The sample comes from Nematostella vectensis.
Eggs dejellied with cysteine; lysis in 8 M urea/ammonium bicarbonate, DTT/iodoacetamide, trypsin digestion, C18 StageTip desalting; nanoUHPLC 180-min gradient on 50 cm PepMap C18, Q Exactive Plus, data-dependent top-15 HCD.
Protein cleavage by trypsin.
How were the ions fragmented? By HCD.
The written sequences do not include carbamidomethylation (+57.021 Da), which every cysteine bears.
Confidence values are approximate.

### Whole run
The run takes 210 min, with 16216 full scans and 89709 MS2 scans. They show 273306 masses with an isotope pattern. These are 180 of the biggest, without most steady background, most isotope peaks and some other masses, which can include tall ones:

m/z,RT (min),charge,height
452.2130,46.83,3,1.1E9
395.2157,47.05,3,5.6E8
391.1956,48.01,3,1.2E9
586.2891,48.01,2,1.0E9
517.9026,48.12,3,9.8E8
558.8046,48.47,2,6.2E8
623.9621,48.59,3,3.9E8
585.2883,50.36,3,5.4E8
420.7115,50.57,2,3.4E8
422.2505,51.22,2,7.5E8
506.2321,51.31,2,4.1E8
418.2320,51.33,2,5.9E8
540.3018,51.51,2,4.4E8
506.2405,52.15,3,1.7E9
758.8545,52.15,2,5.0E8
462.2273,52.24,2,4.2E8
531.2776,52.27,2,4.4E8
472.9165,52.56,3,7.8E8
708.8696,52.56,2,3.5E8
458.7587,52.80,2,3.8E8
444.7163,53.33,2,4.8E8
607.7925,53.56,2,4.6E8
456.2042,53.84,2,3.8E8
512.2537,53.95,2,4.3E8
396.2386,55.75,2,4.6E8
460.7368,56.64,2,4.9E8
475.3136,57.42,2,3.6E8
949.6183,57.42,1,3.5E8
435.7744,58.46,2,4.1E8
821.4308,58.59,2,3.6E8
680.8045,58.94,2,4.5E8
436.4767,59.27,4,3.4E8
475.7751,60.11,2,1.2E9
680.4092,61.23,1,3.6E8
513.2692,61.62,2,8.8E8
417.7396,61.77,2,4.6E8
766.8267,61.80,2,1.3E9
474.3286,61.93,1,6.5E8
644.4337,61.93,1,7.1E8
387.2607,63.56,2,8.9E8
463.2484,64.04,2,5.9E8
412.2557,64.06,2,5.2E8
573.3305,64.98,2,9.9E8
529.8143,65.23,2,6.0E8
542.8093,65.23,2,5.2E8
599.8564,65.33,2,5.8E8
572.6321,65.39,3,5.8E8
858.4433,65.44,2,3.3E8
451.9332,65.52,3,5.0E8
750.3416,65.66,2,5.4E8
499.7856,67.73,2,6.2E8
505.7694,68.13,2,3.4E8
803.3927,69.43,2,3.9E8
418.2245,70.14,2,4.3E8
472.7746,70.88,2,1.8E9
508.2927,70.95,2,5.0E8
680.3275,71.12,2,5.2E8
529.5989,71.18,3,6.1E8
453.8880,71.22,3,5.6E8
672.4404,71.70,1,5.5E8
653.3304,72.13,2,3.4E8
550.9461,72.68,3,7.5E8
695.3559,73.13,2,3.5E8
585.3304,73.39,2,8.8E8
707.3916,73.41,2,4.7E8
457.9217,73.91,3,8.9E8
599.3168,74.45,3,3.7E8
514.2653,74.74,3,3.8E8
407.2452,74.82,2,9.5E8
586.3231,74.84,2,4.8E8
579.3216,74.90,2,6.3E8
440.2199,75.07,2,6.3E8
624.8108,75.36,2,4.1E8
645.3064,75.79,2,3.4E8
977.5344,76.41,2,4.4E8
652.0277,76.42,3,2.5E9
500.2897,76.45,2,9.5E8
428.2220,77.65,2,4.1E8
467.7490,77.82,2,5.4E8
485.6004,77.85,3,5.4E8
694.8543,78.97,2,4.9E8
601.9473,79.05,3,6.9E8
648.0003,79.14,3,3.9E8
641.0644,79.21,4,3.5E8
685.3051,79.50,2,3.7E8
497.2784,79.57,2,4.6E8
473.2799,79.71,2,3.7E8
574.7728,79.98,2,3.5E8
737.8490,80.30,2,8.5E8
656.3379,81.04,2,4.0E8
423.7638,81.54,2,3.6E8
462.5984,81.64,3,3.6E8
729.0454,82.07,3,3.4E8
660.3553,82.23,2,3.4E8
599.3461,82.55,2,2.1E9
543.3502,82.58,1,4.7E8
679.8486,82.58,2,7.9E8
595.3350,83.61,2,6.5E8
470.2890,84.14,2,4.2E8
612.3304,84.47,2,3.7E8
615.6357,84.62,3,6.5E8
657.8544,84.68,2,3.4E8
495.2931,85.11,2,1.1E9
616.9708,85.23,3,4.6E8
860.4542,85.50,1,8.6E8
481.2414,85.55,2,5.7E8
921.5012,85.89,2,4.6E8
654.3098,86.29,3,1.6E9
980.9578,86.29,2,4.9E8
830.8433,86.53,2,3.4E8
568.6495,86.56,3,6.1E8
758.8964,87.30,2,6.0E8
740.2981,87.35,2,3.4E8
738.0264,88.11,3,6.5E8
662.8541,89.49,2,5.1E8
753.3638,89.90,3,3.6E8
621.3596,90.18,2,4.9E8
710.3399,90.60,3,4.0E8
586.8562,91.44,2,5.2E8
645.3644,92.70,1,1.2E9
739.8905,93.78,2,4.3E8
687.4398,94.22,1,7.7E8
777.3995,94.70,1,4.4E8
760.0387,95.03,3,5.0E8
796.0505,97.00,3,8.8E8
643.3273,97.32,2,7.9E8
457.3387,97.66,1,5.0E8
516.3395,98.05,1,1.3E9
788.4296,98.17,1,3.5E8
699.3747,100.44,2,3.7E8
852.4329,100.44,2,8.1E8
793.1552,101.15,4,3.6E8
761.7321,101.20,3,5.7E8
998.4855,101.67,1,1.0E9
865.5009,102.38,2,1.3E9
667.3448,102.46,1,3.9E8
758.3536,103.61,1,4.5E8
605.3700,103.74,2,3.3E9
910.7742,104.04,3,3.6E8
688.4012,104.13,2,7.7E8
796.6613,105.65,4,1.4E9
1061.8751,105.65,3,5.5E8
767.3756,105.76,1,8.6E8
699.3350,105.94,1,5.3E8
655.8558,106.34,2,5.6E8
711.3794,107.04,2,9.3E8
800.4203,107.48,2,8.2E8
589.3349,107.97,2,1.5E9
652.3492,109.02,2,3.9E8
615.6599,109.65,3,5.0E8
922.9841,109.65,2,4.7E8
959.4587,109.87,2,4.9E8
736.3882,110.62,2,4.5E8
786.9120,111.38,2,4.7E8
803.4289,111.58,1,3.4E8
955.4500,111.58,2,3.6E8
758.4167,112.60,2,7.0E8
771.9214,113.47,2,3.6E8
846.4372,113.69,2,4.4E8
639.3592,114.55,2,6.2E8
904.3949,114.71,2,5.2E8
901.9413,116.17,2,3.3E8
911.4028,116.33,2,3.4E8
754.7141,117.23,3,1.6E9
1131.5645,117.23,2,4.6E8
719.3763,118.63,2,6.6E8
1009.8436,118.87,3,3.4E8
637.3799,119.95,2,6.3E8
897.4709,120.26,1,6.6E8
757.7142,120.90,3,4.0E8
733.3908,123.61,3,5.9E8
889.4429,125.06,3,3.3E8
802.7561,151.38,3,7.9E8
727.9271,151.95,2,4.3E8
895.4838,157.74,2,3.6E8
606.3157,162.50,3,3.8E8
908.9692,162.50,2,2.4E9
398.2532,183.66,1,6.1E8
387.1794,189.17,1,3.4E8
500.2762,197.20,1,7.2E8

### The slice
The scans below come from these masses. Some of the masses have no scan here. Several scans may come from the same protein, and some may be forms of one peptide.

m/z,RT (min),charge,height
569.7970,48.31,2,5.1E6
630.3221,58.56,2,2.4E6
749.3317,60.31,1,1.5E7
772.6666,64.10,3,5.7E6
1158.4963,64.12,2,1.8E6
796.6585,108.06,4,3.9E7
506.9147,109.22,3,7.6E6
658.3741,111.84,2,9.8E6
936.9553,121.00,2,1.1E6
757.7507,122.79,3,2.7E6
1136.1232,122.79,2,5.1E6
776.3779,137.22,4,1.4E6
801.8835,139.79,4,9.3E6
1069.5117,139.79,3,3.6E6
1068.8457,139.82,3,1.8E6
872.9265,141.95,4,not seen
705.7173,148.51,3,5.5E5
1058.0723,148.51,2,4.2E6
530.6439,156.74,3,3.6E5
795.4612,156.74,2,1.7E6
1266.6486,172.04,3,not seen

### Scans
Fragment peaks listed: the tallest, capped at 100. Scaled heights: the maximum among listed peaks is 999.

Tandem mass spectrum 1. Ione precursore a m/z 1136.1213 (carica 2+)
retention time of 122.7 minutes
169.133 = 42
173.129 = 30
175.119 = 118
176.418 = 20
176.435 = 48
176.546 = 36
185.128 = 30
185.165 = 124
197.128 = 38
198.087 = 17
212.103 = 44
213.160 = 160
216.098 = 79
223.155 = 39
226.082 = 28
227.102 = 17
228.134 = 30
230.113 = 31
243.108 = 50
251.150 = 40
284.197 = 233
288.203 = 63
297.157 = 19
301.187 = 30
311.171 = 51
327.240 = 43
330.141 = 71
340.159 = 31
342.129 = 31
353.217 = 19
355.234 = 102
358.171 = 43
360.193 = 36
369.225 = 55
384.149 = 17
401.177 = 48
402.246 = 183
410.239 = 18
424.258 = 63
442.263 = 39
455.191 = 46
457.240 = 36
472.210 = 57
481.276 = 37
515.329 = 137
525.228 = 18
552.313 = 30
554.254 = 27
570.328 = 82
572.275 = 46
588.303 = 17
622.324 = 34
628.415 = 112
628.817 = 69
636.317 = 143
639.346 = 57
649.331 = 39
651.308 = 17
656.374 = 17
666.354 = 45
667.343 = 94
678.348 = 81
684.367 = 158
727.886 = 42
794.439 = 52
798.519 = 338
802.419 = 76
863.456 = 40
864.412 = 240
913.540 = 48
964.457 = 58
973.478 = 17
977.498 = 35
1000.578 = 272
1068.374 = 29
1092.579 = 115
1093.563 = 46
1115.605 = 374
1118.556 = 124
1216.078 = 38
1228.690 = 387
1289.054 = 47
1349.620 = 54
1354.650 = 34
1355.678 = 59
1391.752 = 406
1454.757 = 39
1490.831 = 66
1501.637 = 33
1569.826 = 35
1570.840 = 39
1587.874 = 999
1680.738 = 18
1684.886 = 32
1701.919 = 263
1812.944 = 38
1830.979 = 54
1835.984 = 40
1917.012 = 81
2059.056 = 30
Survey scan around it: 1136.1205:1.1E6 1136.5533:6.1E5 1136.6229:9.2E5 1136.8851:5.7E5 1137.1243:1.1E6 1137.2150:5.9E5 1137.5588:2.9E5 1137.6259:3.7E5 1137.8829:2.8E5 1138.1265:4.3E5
Interpretation: VIAASQNPVYLDSDGLLLNLR
Reliability: 99%
Also possible: none
From: Prohibitin (NEMVEDRAFT_v1g242223, A7S1L7)
Annotated peaks: {"internal PV-CO": 169.133, "y1": 175.119, "internal IA": 185.128, "a2": 185.165, "internal PV": 197.128, "internal SQ-H2O": 198.087, "internal NP": 212.103, "b2": 213.160, "internal SQ": 216.098, "internal LN": 228.134, "internal AAS": 230.113, "internal QN": 243.108, "b3": 284.197, "y2": 288.203, "internal NPV": 311.171, "a4": 327.240, "internal SQN": 330.141, "internal QNP": 340.159, "b4": 355.234, "internal AASQ": 358.171, "internal PVY": 360.193, "internal ASQN": 401.177, "y3": 402.246, "b5-H2O": 424.258, "b5": 442.263, "y4": 515.329, "b6-H2O": 552.313, "b6": 570.328, "internal PVYLD": 588.303, "y5": 628.415, "a7": 656.374, "b7-H2O": 666.354, "b7-NH3": 667.343, "b7": 684.367, "y14++": 794.439, "y7": 798.519, "b9-NH3": 863.456, "y8": 913.540, "y9": 1000.578, "y10": 1115.605, "y11": 1228.690, "y12": 1391.752, "y13": 1490.831, "y14-NH3": 1570.840, "y14": 1587.874, "y15-NH3": 1684.886, "y15": 1701.919, "y16-NH3": 1812.944, "y17": 1917.012}

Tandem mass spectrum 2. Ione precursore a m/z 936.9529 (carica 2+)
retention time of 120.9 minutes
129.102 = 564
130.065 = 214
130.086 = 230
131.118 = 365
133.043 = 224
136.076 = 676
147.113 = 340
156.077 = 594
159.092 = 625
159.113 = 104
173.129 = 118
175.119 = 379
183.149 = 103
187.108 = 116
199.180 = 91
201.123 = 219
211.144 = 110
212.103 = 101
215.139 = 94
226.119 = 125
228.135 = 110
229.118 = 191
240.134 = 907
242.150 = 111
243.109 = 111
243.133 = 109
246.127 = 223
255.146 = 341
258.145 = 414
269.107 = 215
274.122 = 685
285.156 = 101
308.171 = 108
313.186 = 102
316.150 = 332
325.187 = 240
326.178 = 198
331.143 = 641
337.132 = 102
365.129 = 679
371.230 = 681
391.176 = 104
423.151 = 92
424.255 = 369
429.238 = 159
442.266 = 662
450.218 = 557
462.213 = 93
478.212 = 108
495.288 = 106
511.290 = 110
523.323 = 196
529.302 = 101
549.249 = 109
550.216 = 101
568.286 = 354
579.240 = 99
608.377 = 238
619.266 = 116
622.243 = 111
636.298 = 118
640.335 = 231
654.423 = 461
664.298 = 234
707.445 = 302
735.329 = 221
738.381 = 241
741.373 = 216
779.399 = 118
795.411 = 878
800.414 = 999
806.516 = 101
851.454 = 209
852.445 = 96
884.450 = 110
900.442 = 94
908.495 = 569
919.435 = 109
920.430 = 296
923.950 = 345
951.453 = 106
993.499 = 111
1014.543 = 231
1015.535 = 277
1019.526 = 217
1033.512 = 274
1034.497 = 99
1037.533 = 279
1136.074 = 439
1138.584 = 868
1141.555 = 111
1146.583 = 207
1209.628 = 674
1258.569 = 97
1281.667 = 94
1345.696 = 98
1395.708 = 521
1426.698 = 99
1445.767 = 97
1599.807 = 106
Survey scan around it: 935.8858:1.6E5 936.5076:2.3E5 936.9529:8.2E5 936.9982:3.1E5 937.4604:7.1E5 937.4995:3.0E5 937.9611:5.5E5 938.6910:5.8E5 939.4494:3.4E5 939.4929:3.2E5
Interpretation: LCGFWATELGGLNQAVH
Reliability: 99%
Also possible: none
From: NIPSNAP domain-containing protein (NEMVEDRAFT_v1g186249, A7S6D8)
Annotated peaks: {"C(cam) immonium": 133.043, "y1": 156.077, "W immonium": 159.092, "internal LGG": 228.135, "a2": 246.127, "y2": 255.146, "b2": 274.122, "internal GLN": 285.156, "y3-H2O": 308.171, "y3": 326.178, "b3": 331.143, "internal CGF": 365.129, "internal GFW": 391.176, "a4": 450.218, "internal GFWA": 462.213, "b4": 478.212, "y5": 568.286, "a5": 636.298, "b5": 664.298, "b6": 735.329, "y7": 738.381, "y8": 795.411, "y15++": 800.414, "y9": 908.495, "y10-H2O": 1019.526, "y10": 1037.533, "y11": 1138.584, "y12": 1209.628, "y13": 1395.708, "y15": 1599.807}

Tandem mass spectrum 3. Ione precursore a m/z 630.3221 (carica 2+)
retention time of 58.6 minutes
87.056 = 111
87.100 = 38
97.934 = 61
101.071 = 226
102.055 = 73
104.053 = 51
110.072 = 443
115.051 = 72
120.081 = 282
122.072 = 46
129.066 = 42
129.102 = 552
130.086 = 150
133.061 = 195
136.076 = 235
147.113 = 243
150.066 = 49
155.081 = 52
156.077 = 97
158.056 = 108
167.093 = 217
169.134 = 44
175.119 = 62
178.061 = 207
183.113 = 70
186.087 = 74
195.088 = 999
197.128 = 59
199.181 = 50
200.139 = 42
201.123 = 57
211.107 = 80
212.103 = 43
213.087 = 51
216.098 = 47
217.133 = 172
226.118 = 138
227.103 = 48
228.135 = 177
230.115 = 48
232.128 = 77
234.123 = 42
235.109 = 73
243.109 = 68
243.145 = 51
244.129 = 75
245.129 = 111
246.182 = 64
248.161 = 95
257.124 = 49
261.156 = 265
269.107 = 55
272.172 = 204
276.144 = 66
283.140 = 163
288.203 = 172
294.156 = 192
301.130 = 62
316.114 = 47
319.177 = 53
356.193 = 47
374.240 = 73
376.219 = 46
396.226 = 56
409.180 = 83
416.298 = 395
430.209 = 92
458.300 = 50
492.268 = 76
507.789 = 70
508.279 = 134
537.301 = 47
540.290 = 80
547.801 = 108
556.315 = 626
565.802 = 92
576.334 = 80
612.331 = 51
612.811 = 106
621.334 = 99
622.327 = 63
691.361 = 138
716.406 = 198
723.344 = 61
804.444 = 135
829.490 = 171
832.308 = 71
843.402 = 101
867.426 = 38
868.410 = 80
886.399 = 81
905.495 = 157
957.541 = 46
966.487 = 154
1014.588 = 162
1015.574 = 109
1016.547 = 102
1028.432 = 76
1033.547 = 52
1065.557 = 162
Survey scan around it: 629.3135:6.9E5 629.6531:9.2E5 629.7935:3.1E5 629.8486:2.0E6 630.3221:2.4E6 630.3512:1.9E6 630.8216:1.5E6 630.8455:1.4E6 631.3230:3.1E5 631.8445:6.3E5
Interpretation: GHVDLNSYINK
Reliability: 99%
Also possible: none
From: Thioredoxin-like protein 1 (NEMVEDRAFT_v1g165919, A7S3A4)
Annotated peaks: {"N immonium": 87.056, "H immonium": 110.072, "y1-H2O": 129.102, "y1-NH3": 130.086, "Y immonium": 136.076, "y1": 147.113, "a2": 167.093, "b2": 195.088, "y2-H2O": 243.145, "y2-NH3": 244.129, "y2": 261.156, "b3-H2O": 276.144, "b3": 294.156, "y3": 374.240, "b4": 409.180, "y4": 537.301, "b7": 723.344, "b8": 886.399, "y8": 966.487, "y9": 1065.557}

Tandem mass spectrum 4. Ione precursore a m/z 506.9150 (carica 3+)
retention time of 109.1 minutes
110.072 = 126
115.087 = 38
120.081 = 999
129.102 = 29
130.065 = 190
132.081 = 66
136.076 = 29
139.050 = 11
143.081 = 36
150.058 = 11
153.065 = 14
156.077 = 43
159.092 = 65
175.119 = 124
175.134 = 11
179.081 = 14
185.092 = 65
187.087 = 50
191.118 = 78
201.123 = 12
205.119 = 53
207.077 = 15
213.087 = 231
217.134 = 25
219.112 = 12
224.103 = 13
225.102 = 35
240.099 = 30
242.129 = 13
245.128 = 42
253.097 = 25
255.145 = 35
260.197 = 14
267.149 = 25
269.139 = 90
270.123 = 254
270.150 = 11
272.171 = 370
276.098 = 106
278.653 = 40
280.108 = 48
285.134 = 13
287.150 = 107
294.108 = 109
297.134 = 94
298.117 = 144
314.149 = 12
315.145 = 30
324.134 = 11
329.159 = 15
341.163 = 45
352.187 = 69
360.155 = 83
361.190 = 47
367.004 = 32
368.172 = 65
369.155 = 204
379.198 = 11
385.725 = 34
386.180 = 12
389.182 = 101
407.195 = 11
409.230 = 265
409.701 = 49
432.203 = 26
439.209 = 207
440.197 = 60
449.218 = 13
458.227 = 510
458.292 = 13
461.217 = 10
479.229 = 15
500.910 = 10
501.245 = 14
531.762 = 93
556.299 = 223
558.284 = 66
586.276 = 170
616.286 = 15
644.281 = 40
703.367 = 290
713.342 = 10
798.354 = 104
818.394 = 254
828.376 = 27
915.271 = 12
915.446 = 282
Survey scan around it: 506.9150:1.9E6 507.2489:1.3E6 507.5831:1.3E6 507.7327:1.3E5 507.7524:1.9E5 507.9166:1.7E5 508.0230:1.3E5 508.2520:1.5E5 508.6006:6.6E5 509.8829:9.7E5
Interpretation: not identified

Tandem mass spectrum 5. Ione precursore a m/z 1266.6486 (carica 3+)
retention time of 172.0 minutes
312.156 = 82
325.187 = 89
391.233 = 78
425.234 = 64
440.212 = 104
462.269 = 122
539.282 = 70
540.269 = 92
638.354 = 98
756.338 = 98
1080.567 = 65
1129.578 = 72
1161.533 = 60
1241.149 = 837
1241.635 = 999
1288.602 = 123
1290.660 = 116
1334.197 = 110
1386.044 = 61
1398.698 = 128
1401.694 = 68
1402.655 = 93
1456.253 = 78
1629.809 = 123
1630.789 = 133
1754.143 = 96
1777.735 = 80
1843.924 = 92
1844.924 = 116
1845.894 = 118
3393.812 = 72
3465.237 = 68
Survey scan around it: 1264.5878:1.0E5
Interpretation: VEDTIESLLESVPQVDVVTLDILEACTHEVAFPK isolated at M+2
Reliability: 90%
Also possible: none
From: Exosome RNA helicase MTR4 (NEMVEDRAFT_v1g234599, A7RX65)
Annotated peaks: {"internal VPQ": 325.187, "y3": 391.233, "internal PQVD": 440.212, "y4": 462.269, "internal PQVDV": 539.282, "b5-H2O": 540.269, "internal PQVDVV": 638.354, "b7-H2O": 756.338, "b10": 1129.578, "y22++": 1241.149, "y11": 1288.602, "y23++": 1290.660, "y24++": 1334.197, "y25++": 1398.698, "y12": 1401.694, "y14": 1629.809, "y16": 1843.924, "y16 isotope": 1844.924}

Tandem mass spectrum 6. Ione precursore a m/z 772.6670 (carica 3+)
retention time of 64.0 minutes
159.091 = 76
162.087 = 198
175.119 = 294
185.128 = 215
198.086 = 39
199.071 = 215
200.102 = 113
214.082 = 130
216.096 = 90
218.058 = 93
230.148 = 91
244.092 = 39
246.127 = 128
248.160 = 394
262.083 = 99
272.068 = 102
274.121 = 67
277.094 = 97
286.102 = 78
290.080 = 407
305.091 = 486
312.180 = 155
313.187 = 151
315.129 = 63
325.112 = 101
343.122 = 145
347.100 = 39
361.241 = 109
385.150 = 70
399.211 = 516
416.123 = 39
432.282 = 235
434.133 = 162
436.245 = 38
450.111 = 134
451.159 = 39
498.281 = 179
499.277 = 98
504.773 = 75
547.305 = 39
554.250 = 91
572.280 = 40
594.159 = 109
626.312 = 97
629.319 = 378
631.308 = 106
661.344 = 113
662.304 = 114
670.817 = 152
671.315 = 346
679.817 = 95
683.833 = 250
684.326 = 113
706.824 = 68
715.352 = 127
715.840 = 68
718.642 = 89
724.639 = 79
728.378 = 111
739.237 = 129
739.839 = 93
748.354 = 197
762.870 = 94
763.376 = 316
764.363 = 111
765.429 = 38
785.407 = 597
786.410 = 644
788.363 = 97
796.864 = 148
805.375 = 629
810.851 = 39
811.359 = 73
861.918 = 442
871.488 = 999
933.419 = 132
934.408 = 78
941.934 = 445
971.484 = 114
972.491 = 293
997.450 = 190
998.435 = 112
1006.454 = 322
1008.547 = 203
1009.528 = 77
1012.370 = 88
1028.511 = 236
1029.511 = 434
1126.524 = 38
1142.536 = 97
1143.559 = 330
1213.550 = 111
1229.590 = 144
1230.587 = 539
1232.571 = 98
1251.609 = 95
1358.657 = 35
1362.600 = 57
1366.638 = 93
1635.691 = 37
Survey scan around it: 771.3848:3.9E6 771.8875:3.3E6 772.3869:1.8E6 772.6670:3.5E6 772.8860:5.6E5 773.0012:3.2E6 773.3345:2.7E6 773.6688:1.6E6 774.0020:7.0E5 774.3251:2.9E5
Interpretation: SGCECLNEDNEHPLNDALTK
Reliability: 99%
Also possible: none
From: Thioredoxin-like protein 1 (NEMVEDRAFT_v1g165919, A7S3A4)
Annotated peaks: {"y2-H2O": 230.148, "y2": 248.160, "a3": 277.094, "b3": 305.091, "internal GCE": 347.100, "y3": 361.241, "b4-H2O": 416.123, "y4": 432.282, "b4": 434.133, "y8++": 436.245, "internal CEC": 450.111, "y9++": 504.773, "y5": 547.305, "b5": 594.159, "y11++": 626.312, "y6": 661.344, "y12++": 683.833, "y13-NH3++": 739.839, "y13++": 748.354, "y14-NH3++": 796.864, "y14++": 805.375, "y15++": 861.918, "y8": 871.488, "y16-NH3++": 933.419, "y16++": 941.934, "y17-H2O++": 997.450, "y17++": 1006.454, "y9": 1008.547}

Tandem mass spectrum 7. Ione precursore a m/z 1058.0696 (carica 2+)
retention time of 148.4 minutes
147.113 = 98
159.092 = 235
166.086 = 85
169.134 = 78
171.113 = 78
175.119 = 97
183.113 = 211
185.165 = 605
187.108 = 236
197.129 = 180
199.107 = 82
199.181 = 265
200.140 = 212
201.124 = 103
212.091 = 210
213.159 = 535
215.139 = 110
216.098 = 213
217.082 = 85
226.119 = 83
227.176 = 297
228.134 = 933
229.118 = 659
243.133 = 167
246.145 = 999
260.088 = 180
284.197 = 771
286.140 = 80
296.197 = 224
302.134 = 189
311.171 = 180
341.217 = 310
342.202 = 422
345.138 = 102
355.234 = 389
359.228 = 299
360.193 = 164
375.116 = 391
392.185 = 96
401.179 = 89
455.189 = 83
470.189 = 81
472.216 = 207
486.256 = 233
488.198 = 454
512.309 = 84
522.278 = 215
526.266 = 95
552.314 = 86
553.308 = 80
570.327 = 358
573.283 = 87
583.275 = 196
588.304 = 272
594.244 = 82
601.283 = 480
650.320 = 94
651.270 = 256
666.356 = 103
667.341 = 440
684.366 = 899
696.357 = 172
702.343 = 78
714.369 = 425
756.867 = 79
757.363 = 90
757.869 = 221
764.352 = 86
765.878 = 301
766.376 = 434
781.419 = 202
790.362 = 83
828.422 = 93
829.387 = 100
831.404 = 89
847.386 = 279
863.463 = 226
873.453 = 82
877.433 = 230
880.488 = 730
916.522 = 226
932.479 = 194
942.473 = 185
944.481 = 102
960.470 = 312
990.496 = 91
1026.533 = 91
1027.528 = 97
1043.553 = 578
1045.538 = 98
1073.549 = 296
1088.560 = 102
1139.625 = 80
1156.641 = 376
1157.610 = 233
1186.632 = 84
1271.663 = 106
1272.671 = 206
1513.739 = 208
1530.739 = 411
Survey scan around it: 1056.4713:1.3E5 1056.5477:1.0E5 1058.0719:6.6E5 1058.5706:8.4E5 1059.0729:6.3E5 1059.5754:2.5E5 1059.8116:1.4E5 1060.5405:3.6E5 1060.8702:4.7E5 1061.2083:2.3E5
Against scan 1, the neutral mass is about 156.10 Da lighter. The peaks in common include that scan's b2, b3, b4, b6 and b7. Moved by the same mass: that scan's y3 to 246.145 (y2 here), y4 to 359.228 (y3 here).
Interpretation: VIAASQNPVYLDSDGLLLNL
Reliability: 99%
Also possible: none
From: Prohibitin (NEMVEDRAFT_v1g242223, A7S1L7)
Annotated peaks: {"internal PV-CO": 169.134, "internal GL": 171.113, "a2": 185.165, "internal PV": 197.129, "internal LL-CO": 199.181, "b2": 213.159, "internal SQ": 216.098, "internal LL": 227.176, "y2-H2O": 228.134, "y2-NH3": 229.118, "y2": 246.145, "internal SDG": 260.088, "b3": 284.197, "internal DGL": 286.140, "internal NPV": 311.171, "y3-H2O": 341.217, "y3-NH3": 342.202, "b4": 355.234, "y3": 359.228, "internal PVY": 360.193, "internal DSDG": 375.116, "internal ASQN": 401.179, "b6-H2O": 552.314, "b6": 570.327, "internal PVYLD": 588.304, "b7-H2O": 666.356, "b7-NH3": 667.341, "b7": 684.366, "b8": 781.419, "b9-NH3": 863.463, "b9": 880.488, "y9-NH3": 942.473, "b10-NH3": 1026.533, "b10-NH3 isotope": 1027.528, "b10": 1043.553, "b11": 1156.641, "b12": 1271.663, "b15": 1530.739}

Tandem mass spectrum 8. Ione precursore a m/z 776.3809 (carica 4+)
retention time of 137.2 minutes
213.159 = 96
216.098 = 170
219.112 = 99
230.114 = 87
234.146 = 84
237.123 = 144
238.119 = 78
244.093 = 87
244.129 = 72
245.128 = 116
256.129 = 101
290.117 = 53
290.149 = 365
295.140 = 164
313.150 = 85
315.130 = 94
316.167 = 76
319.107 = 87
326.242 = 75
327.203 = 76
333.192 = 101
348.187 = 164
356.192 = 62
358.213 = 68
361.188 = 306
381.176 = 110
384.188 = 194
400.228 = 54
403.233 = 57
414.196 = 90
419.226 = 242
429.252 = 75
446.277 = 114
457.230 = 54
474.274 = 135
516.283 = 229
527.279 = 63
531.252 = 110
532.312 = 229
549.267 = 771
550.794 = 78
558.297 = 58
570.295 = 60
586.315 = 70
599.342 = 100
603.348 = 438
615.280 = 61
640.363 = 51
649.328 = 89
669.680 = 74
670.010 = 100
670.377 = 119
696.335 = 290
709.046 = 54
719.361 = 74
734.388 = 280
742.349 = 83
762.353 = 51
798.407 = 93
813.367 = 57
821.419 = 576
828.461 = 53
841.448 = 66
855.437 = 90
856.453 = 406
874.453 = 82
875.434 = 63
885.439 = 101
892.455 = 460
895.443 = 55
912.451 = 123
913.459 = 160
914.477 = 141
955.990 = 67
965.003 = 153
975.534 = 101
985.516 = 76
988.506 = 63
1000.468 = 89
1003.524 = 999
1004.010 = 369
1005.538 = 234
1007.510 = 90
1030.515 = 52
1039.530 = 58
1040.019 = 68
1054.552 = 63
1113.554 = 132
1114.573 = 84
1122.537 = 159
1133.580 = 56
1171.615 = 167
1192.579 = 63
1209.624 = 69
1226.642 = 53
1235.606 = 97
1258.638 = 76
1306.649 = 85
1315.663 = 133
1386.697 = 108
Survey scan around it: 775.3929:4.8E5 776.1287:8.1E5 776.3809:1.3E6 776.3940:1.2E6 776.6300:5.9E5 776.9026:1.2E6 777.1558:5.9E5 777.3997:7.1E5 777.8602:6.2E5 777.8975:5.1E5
Interpretation: unassigned

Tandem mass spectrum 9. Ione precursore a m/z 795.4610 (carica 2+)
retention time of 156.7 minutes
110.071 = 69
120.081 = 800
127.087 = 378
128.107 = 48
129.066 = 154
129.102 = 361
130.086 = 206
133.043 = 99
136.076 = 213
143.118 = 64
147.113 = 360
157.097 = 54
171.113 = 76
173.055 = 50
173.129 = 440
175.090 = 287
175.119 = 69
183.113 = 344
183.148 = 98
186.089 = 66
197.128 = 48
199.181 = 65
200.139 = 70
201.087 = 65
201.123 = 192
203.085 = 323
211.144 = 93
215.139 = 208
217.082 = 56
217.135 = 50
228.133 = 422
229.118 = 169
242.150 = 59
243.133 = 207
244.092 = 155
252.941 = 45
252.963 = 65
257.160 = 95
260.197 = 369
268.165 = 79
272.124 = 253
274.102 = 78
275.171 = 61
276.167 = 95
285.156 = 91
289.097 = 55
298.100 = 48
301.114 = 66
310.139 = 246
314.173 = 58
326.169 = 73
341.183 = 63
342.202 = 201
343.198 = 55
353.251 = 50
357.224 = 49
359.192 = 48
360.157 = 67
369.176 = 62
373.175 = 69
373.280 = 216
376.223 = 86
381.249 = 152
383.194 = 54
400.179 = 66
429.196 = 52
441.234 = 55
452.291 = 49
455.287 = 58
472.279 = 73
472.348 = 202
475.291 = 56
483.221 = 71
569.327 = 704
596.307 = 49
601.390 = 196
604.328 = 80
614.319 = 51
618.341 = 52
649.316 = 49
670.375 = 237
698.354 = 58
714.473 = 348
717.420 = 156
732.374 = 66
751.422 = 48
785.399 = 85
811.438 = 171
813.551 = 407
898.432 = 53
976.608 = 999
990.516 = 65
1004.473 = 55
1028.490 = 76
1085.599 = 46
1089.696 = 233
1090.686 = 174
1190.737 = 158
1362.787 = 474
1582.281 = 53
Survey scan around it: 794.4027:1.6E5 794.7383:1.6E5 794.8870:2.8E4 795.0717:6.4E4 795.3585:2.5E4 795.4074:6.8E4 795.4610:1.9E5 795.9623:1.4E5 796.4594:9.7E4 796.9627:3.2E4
Interpretation: GAVGDTLYVLEVLLK
Reliability: 99%
Also possible: none
From: Exosome RNA helicase MTR4 (NEMVEDRAFT_v1g234599, A7RX65)
Annotated peaks: {"b2": 129.066, "y1-H2O": 129.102, "y1-NH3": 130.086, "Y immonium": 136.076, "y1": 147.113, "a3": 200.139, "b3": 228.133, "a4": 257.160, "y2": 260.197, "internal VGD": 272.124, "internal GDT": 274.102, "b4": 285.156, "internal VLE": 342.202, "y3": 373.280, "internal LYV": 376.223, "b5": 400.179, "internal LEVL": 455.287, "y4": 472.348, "b6-H2O": 483.221, "b7-H2O": 596.307, "y5": 601.390, "b7": 614.319, "y6": 714.473, "y7": 813.551, "y8": 976.608, "y9": 1089.696, "y10": 1190.737, "y12": 1362.787}

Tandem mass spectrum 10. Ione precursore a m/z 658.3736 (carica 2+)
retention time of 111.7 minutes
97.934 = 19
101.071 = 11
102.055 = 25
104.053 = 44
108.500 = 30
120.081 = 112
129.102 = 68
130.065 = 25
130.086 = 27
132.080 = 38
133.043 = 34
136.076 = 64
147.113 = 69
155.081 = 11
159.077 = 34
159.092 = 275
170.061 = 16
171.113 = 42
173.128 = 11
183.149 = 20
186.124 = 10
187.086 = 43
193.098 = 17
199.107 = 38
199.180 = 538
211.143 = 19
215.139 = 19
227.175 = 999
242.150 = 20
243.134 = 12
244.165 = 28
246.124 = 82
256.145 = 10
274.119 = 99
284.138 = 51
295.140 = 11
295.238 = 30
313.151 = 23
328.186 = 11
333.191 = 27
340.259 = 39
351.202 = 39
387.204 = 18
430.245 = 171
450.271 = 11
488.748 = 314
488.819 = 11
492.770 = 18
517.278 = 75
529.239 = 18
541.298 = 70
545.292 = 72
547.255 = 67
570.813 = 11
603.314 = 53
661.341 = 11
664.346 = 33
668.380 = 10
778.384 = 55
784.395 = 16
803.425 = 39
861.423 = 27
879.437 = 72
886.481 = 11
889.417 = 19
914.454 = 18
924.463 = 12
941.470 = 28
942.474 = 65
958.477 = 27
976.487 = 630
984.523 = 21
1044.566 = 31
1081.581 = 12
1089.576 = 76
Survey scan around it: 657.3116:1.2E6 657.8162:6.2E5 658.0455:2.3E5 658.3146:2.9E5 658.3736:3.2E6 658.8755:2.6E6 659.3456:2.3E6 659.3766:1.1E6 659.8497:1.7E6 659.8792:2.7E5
Interpretation: ILIPTNFSPWK
Reliability: 99%
Also possible: none
From: NIPSNAP domain-containing protein (NEMVEDRAFT_v1g186249, A7S6D8)
Annotated peaks: {"F immonium": 120.081, "y1-H2O": 129.102, "y1-NH3": 130.086, "y1": 147.113, "W immonium": 159.092, "internal PT-CO": 171.113, "internal IP-CO": 183.149, "internal PT": 199.107, "a2": 199.180, "internal IP": 211.143, "b2": 227.175, "internal PW-CO": 256.145, "internal PW": 284.138, "internal PTN-H2O": 295.140, "internal PTN": 313.151, "y2": 333.191, "b3": 340.259, "y3": 430.245, "y8++": 488.748, "y4": 517.278, "y9++": 545.292, "internal PTNFS": 547.255, "y5": 664.346, "y6": 778.384, "y7-H2O": 861.423, "y7": 879.437, "y8-H2O": 958.477, "y8": 976.487, "y9": 1089.576}
Apparently also in the isolation window: SWLQSIPDFPK (2+), giving y2 244.165, b2 274.119, b3 387.204, y5 603.314, y7 803.425, y9 1044.566

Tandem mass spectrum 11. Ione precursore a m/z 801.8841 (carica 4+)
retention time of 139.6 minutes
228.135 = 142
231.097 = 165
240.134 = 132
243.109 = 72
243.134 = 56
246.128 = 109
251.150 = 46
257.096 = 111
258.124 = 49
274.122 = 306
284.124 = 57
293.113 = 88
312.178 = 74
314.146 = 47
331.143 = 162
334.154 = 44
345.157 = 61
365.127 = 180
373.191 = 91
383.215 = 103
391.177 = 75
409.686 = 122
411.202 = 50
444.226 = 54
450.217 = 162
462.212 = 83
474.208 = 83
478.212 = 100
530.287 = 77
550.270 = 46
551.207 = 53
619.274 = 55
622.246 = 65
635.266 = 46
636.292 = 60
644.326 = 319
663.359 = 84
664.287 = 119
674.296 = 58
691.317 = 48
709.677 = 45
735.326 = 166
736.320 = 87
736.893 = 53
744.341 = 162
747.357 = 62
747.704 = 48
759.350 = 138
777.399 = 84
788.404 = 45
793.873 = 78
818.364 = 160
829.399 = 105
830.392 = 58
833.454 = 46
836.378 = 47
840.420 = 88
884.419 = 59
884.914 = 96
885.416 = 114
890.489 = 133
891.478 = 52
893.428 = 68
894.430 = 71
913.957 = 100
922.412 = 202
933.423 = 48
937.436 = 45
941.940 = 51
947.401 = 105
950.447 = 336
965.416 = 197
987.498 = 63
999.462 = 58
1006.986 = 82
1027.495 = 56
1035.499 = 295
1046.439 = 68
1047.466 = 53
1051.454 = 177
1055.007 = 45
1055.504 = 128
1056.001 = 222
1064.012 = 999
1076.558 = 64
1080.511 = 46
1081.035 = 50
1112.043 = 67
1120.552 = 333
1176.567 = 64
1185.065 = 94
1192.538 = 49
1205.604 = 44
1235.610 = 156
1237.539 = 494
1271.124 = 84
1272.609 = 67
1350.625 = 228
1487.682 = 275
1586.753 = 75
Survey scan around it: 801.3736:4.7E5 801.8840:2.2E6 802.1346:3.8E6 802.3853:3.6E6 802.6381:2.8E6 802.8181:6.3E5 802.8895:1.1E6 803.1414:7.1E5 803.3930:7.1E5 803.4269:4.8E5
Against scan 2, this peptide measures about 1331.62 Da heavier. Shared peaks include that scan's b2, b3, b4, b5 and b6. Shifted by that mass: that scan's y1 to 1487.682 (y11 here), y2 to 1586.753 (y12 here).
Interpretation: LCGFWATELGGLNQAVHIWEYDNFAHR
Reliability: 99%
Also possible: none
From: NIPSNAP domain-containing protein (NEMVEDRAFT_v1g186249, A7S6D8)
Annotated peaks: {"internal LN": 228.135, "internal TE": 231.097, "internal NQ": 243.109, "internal EL": 243.134, "a2": 246.128, "internal HI": 251.150, "internal WA": 258.124, "b2": 274.122, "internal EY": 293.113, "y2": 312.178, "internal NQA": 314.146, "b3": 331.143, "internal FW": 334.154, "internal CGF": 365.127, "y3": 383.215, "internal GFW": 391.177, "a4": 450.217, "internal GFWA": 462.212, "b4": 478.212, "y4": 530.287, "internal CGFW": 551.207, "y9++": 619.274, "a5": 636.292, "y5": 644.326, "b5": 664.287, "y18+++": 709.677, "b6": 735.326, "y11++": 744.341, "y6": 759.350, "y12++": 793.873, "b7-H2O": 818.364, "y13++": 829.399, "b7": 836.378, "y14-H2O++": 884.419, "y14-NH3++": 884.914, "y14-NH3++ isotope": 885.416, "y14++": 893.428, "y7": 922.412, "y15-NH3++": 941.940, "b8-H2O": 947.401, "y15++": 950.447, "b8": 965.416, "y16++": 1006.986, "y17++": 1035.499, "y8": 1051.454, "y18-H2O++": 1055.007, "y18-NH3++": 1055.504, "y18-NH3++ isotope": 1056.001, "y18++": 1064.012, "y19-NH3++": 1112.043, "y19++": 1120.552, "y20-NH3++": 1176.567, "y20++": 1185.065, "b11": 1192.538, "y21++": 1235.610, "y9": 1237.539, "y22++": 1271.124, "y10": 1350.625, "y11": 1487.682, "y12": 1586.753}

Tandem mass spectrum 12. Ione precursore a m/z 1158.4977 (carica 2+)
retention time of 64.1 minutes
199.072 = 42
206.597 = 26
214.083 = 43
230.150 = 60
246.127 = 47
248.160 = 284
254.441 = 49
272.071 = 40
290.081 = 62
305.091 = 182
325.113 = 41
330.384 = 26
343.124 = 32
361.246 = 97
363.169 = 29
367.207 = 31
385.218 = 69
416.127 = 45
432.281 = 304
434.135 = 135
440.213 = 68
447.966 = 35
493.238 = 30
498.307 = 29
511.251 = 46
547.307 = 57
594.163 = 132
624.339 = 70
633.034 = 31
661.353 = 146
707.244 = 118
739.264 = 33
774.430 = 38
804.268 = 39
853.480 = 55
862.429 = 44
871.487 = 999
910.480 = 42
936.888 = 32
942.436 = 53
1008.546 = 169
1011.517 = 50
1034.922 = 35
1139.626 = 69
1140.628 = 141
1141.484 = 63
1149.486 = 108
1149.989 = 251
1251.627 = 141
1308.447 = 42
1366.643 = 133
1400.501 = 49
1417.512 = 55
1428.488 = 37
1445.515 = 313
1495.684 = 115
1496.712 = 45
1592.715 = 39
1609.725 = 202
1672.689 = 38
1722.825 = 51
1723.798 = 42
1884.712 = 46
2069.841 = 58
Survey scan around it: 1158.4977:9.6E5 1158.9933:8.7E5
The same neutral mass as scan 6, in a different charge state and at about the same time. Recurring here: that scan's b5, y2, y3, y4, y5, y6, y8 and y9.
Interpretation: SGCECLNEDNEHPLNDALTK
Reliability: 99%
Also possible: none
From: Thioredoxin-like protein 1 (NEMVEDRAFT_v1g165919, A7S3A4)
Annotated peaks: {"y2-H2O": 230.150, "y2": 248.160, "internal CE-H2O": 272.071, "internal CE": 290.081, "b3": 305.091, "y3": 361.246, "b4-H2O": 416.127, "y4": 432.281, "b4": 434.135, "internal PLND": 440.213, "internal PLNDA": 511.251, "y5": 547.307, "b5": 594.163, "internal PLNDAL": 624.339, "y6": 661.353, "b6": 707.244, "y7": 774.430, "b7-NH3": 804.268, "y8-H2O": 853.480, "y8": 871.487, "y9": 1008.546, "b18++": 1034.922, "parent-H2O++": 1149.486, "parent-NH3++": 1149.989, "y11": 1251.627, "b11": 1308.447, "y12": 1366.643, "a12": 1417.512, "b12-NH3": 1428.488, "b12": 1445.515, "y13": 1495.684, "y14-NH3": 1592.715, "y14": 1609.725, "y15": 1722.825, "b16": 1884.712}

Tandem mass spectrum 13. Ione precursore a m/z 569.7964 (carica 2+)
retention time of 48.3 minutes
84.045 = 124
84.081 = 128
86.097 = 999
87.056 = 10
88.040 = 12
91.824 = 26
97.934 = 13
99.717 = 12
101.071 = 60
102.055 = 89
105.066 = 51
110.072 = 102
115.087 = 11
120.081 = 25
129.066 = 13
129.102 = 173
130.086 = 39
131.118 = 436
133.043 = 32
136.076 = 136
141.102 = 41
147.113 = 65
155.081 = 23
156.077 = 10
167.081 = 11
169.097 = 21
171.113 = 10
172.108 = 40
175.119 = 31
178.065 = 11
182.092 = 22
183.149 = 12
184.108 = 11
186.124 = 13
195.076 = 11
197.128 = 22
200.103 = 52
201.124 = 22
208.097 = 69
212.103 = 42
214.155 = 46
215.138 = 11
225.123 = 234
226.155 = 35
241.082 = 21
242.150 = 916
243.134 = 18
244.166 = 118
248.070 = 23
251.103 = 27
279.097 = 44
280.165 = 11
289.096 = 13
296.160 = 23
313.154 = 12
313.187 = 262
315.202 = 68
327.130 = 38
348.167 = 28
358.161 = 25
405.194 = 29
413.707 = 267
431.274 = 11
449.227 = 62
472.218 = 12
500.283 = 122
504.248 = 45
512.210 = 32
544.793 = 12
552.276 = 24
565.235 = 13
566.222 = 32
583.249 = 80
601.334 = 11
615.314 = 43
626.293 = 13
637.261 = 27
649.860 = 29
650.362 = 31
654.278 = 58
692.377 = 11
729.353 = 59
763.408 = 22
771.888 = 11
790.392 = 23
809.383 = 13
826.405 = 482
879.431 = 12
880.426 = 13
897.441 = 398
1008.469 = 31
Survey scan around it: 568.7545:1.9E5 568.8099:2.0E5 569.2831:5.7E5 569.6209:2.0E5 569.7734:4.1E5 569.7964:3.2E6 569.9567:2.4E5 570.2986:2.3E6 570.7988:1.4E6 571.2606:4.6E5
Interpretation: LQAPNDGQAPK
Reliability: 99%
Also possible: none
From: Thioredoxin-like protein 1 (NEMVEDRAFT_v1g165919, A7S3A4)
Annotated peaks: {"Q-NH3 immonium": 84.045, "K-NH3 immonium": 84.081, "L/I immonium": 86.097, "N immonium": 87.056, "D immonium": 88.040, "Q immonium": 101.071, "y1-H2O": 129.102, "y1-NH3": 130.086, "internal AP-CO": 141.102, "y1": 147.113, "internal AP": 169.097, "internal QA-CO": 172.108, "internal PN-CO": 184.108, "internal QA": 200.103, "internal PN": 212.103, "a2": 214.155, "b2-NH3": 225.123, "y2-H2O": 226.155, "b2": 242.150, "y2": 244.166, "b3-NH3": 296.160, "b3": 313.187, "y3": 315.202, "internal PND": 327.130, "y8-NH3++": 405.194, "y8++": 413.707, "y9++": 449.227, "y5": 500.283, "y10-H2O++": 504.248, "internal PNDGQ": 512.210, "internal PNDGQA": 583.249, "y6": 615.314, "y7": 729.353, "y8-NH3": 809.383, "y8": 826.405, "y9-H2O": 879.431, "y9-H2O isotope": 880.426, "y9": 897.441, "y10-NH3": 1008.469}

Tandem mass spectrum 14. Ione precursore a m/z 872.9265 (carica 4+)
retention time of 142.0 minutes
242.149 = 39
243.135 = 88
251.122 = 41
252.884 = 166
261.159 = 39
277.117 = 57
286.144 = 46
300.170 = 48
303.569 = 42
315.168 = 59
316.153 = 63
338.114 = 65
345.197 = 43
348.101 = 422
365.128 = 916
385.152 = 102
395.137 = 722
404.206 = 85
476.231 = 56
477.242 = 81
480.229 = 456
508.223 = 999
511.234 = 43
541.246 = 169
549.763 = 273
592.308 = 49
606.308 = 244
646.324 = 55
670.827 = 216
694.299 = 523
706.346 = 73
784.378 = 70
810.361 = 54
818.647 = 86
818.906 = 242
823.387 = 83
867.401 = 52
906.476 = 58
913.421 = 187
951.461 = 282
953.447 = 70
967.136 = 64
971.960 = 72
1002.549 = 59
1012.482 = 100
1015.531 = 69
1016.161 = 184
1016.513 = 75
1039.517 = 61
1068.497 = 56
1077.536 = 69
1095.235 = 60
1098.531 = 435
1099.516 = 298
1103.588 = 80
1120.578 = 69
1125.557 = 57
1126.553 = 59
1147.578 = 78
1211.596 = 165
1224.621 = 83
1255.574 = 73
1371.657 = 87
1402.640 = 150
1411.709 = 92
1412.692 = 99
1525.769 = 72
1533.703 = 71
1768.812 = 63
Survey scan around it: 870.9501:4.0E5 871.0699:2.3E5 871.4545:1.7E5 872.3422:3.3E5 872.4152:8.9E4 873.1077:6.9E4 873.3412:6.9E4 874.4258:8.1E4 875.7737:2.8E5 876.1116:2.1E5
Interpretation: no reliable match

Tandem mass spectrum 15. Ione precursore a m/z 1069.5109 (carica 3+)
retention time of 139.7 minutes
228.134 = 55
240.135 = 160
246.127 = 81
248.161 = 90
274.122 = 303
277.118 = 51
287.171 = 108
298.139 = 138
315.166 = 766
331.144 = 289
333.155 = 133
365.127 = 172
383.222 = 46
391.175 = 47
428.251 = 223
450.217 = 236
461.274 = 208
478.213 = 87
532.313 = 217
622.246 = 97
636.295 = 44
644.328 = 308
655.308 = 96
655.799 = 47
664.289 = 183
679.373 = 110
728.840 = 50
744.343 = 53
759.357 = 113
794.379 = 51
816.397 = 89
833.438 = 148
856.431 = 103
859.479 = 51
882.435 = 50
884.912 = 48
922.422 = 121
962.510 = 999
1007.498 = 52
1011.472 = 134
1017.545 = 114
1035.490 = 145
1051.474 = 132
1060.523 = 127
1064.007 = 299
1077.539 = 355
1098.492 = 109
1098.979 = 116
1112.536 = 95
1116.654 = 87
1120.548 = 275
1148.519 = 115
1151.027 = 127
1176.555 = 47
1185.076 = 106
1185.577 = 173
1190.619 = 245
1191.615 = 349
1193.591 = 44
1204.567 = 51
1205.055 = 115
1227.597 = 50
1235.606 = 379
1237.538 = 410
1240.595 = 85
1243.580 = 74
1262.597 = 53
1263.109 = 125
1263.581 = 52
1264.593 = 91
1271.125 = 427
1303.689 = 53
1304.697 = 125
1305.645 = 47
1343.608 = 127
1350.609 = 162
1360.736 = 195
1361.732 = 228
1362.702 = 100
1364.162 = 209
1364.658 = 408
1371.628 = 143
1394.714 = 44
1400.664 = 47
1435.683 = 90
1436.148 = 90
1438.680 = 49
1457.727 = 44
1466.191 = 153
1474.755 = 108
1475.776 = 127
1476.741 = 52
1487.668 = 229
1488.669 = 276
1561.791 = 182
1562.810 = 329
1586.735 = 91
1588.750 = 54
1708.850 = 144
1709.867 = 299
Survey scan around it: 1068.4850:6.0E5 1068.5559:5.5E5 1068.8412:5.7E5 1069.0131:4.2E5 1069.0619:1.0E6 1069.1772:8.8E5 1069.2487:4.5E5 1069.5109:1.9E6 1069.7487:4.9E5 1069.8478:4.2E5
Interpretation: LCGFWATELGGLNQAVHIWEYDNFAHR isolated at M+2
Reliability: 99%
Also possible: none
From: NIPSNAP domain-containing protein (NEMVEDRAFT_v1g186249, A7S6D8)
Annotated peaks: {"internal LGG": 228.134, "a2": 246.127, "b2": 274.122, "b3": 331.144, "internal NFA": 333.155, "internal CGF": 365.127, "y3": 383.222, "internal GFW": 391.175, "a4": 450.217, "b4": 478.213, "a5": 636.295, "y5": 644.328, "b5": 664.289, "y11++": 744.343, "y6": 759.357, "y14-NH3++": 884.912, "y7": 922.422, "y17++": 1035.490, "y8": 1051.474, "y18++": 1064.007, "b19++": 1077.539, "y19++": 1120.548, "y20-NH3++": 1176.555, "y20++": 1185.076, "y20++ isotope": 1185.577, "y21++": 1235.606, "y9": 1237.538, "y22-NH3++": 1262.597, "y22-NH3++ isotope": 1263.109, "y22++": 1271.125, "b12": 1305.645, "y10": 1350.609, "y23++": 1364.162, "y23++ isotope": 1364.658, "b25-NH3++": 1438.680, "y25++": 1466.191, "y11": 1487.668, "y11 isotope": 1488.669, "y12": 1586.735}

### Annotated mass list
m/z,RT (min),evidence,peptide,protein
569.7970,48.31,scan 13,LQAPNDGQAPK,Thioredoxin-like protein 1 (A7S3A4)
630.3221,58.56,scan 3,GHVDLNSYINK,Thioredoxin-like protein 1 (A7S3A4)
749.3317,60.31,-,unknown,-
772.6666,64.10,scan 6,SGCECLNEDNEHPLNDALTK,Thioredoxin-like protein 1 (A7S3A4)
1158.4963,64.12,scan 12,SGCECLNEDNEHPLNDALTK,Thioredoxin-like protein 1 (A7S3A4)
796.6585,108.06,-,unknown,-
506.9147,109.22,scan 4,unknown,-
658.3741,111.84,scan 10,ILIPTNFSPWK,NIPSNAP domain-containing protein (A7S6D8)
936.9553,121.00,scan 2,LCGFWATELGGLNQAVH,NIPSNAP domain-containing protein (A7S6D8)
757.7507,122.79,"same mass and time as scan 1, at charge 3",VIAASQNPVYLDSDGLLLNLR,Prohibitin (A7S1L7)
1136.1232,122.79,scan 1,VIAASQNPVYLDSDGLLLNLR,Prohibitin (A7S1L7)
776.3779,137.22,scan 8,unknown,-
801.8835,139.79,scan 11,LCGFWATELGGLNQAVHIWEYDNFAHR,NIPSNAP domain-containing protein (A7S6D8)
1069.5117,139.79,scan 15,LCGFWATELGGLNQAVHIWEYDNFAHR isolated at M+2,NIPSNAP domain-containing protein (A7S6D8)
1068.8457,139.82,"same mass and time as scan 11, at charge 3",LCGFWATELGGLNQAVHIWEYDNFAHR,NIPSNAP domain-containing protein (A7S6D8)
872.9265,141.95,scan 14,unknown,-
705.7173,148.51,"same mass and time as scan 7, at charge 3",VIAASQNPVYLDSDGLLLNL,Prohibitin (A7S1L7)
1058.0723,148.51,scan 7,VIAASQNPVYLDSDGLLLNL,Prohibitin (A7S1L7)
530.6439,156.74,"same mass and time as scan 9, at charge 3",GAVGDTLYVLEVLLK,Exosome RNA helicase MTR4 (A7RX65)
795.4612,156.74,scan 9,GAVGDTLYVLEVLLK,Exosome RNA helicase MTR4 (A7RX65)
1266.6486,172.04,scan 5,VEDTIESLLESVPQVDVVTLDILEACTHEVAFPK isolated at M+2,Exosome RNA helicase MTR4 (A7RX65)

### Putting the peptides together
- Scans 1 and 7: 2 peptides of Prohibitin (NEMVEDRAFT_v1g242223, A7S1L7). These scans cover residues 262-282 of its 297 residues.
- Scans 2, 10, 11 and 15: 3 peptides of NIPSNAP domain-containing protein (NEMVEDRAFT_v1g186249, A7S6D8). These scans cover residues 65-91 and 231-241 of its 241 residues.
- Scans 3, 6, 12 and 13: 3 peptides of Thioredoxin-like protein 1 (NEMVEDRAFT_v1g165919, A7S3A4). These scans cover residues 126-156 and 186-196 of its 293 residues.
- Scans 5 and 9: 2 peptides of Exosome RNA helicase MTR4 (NEMVEDRAFT_v1g234599, A7RX65). These scans cover residues 75-108 and 676-690 of its 1031 residues.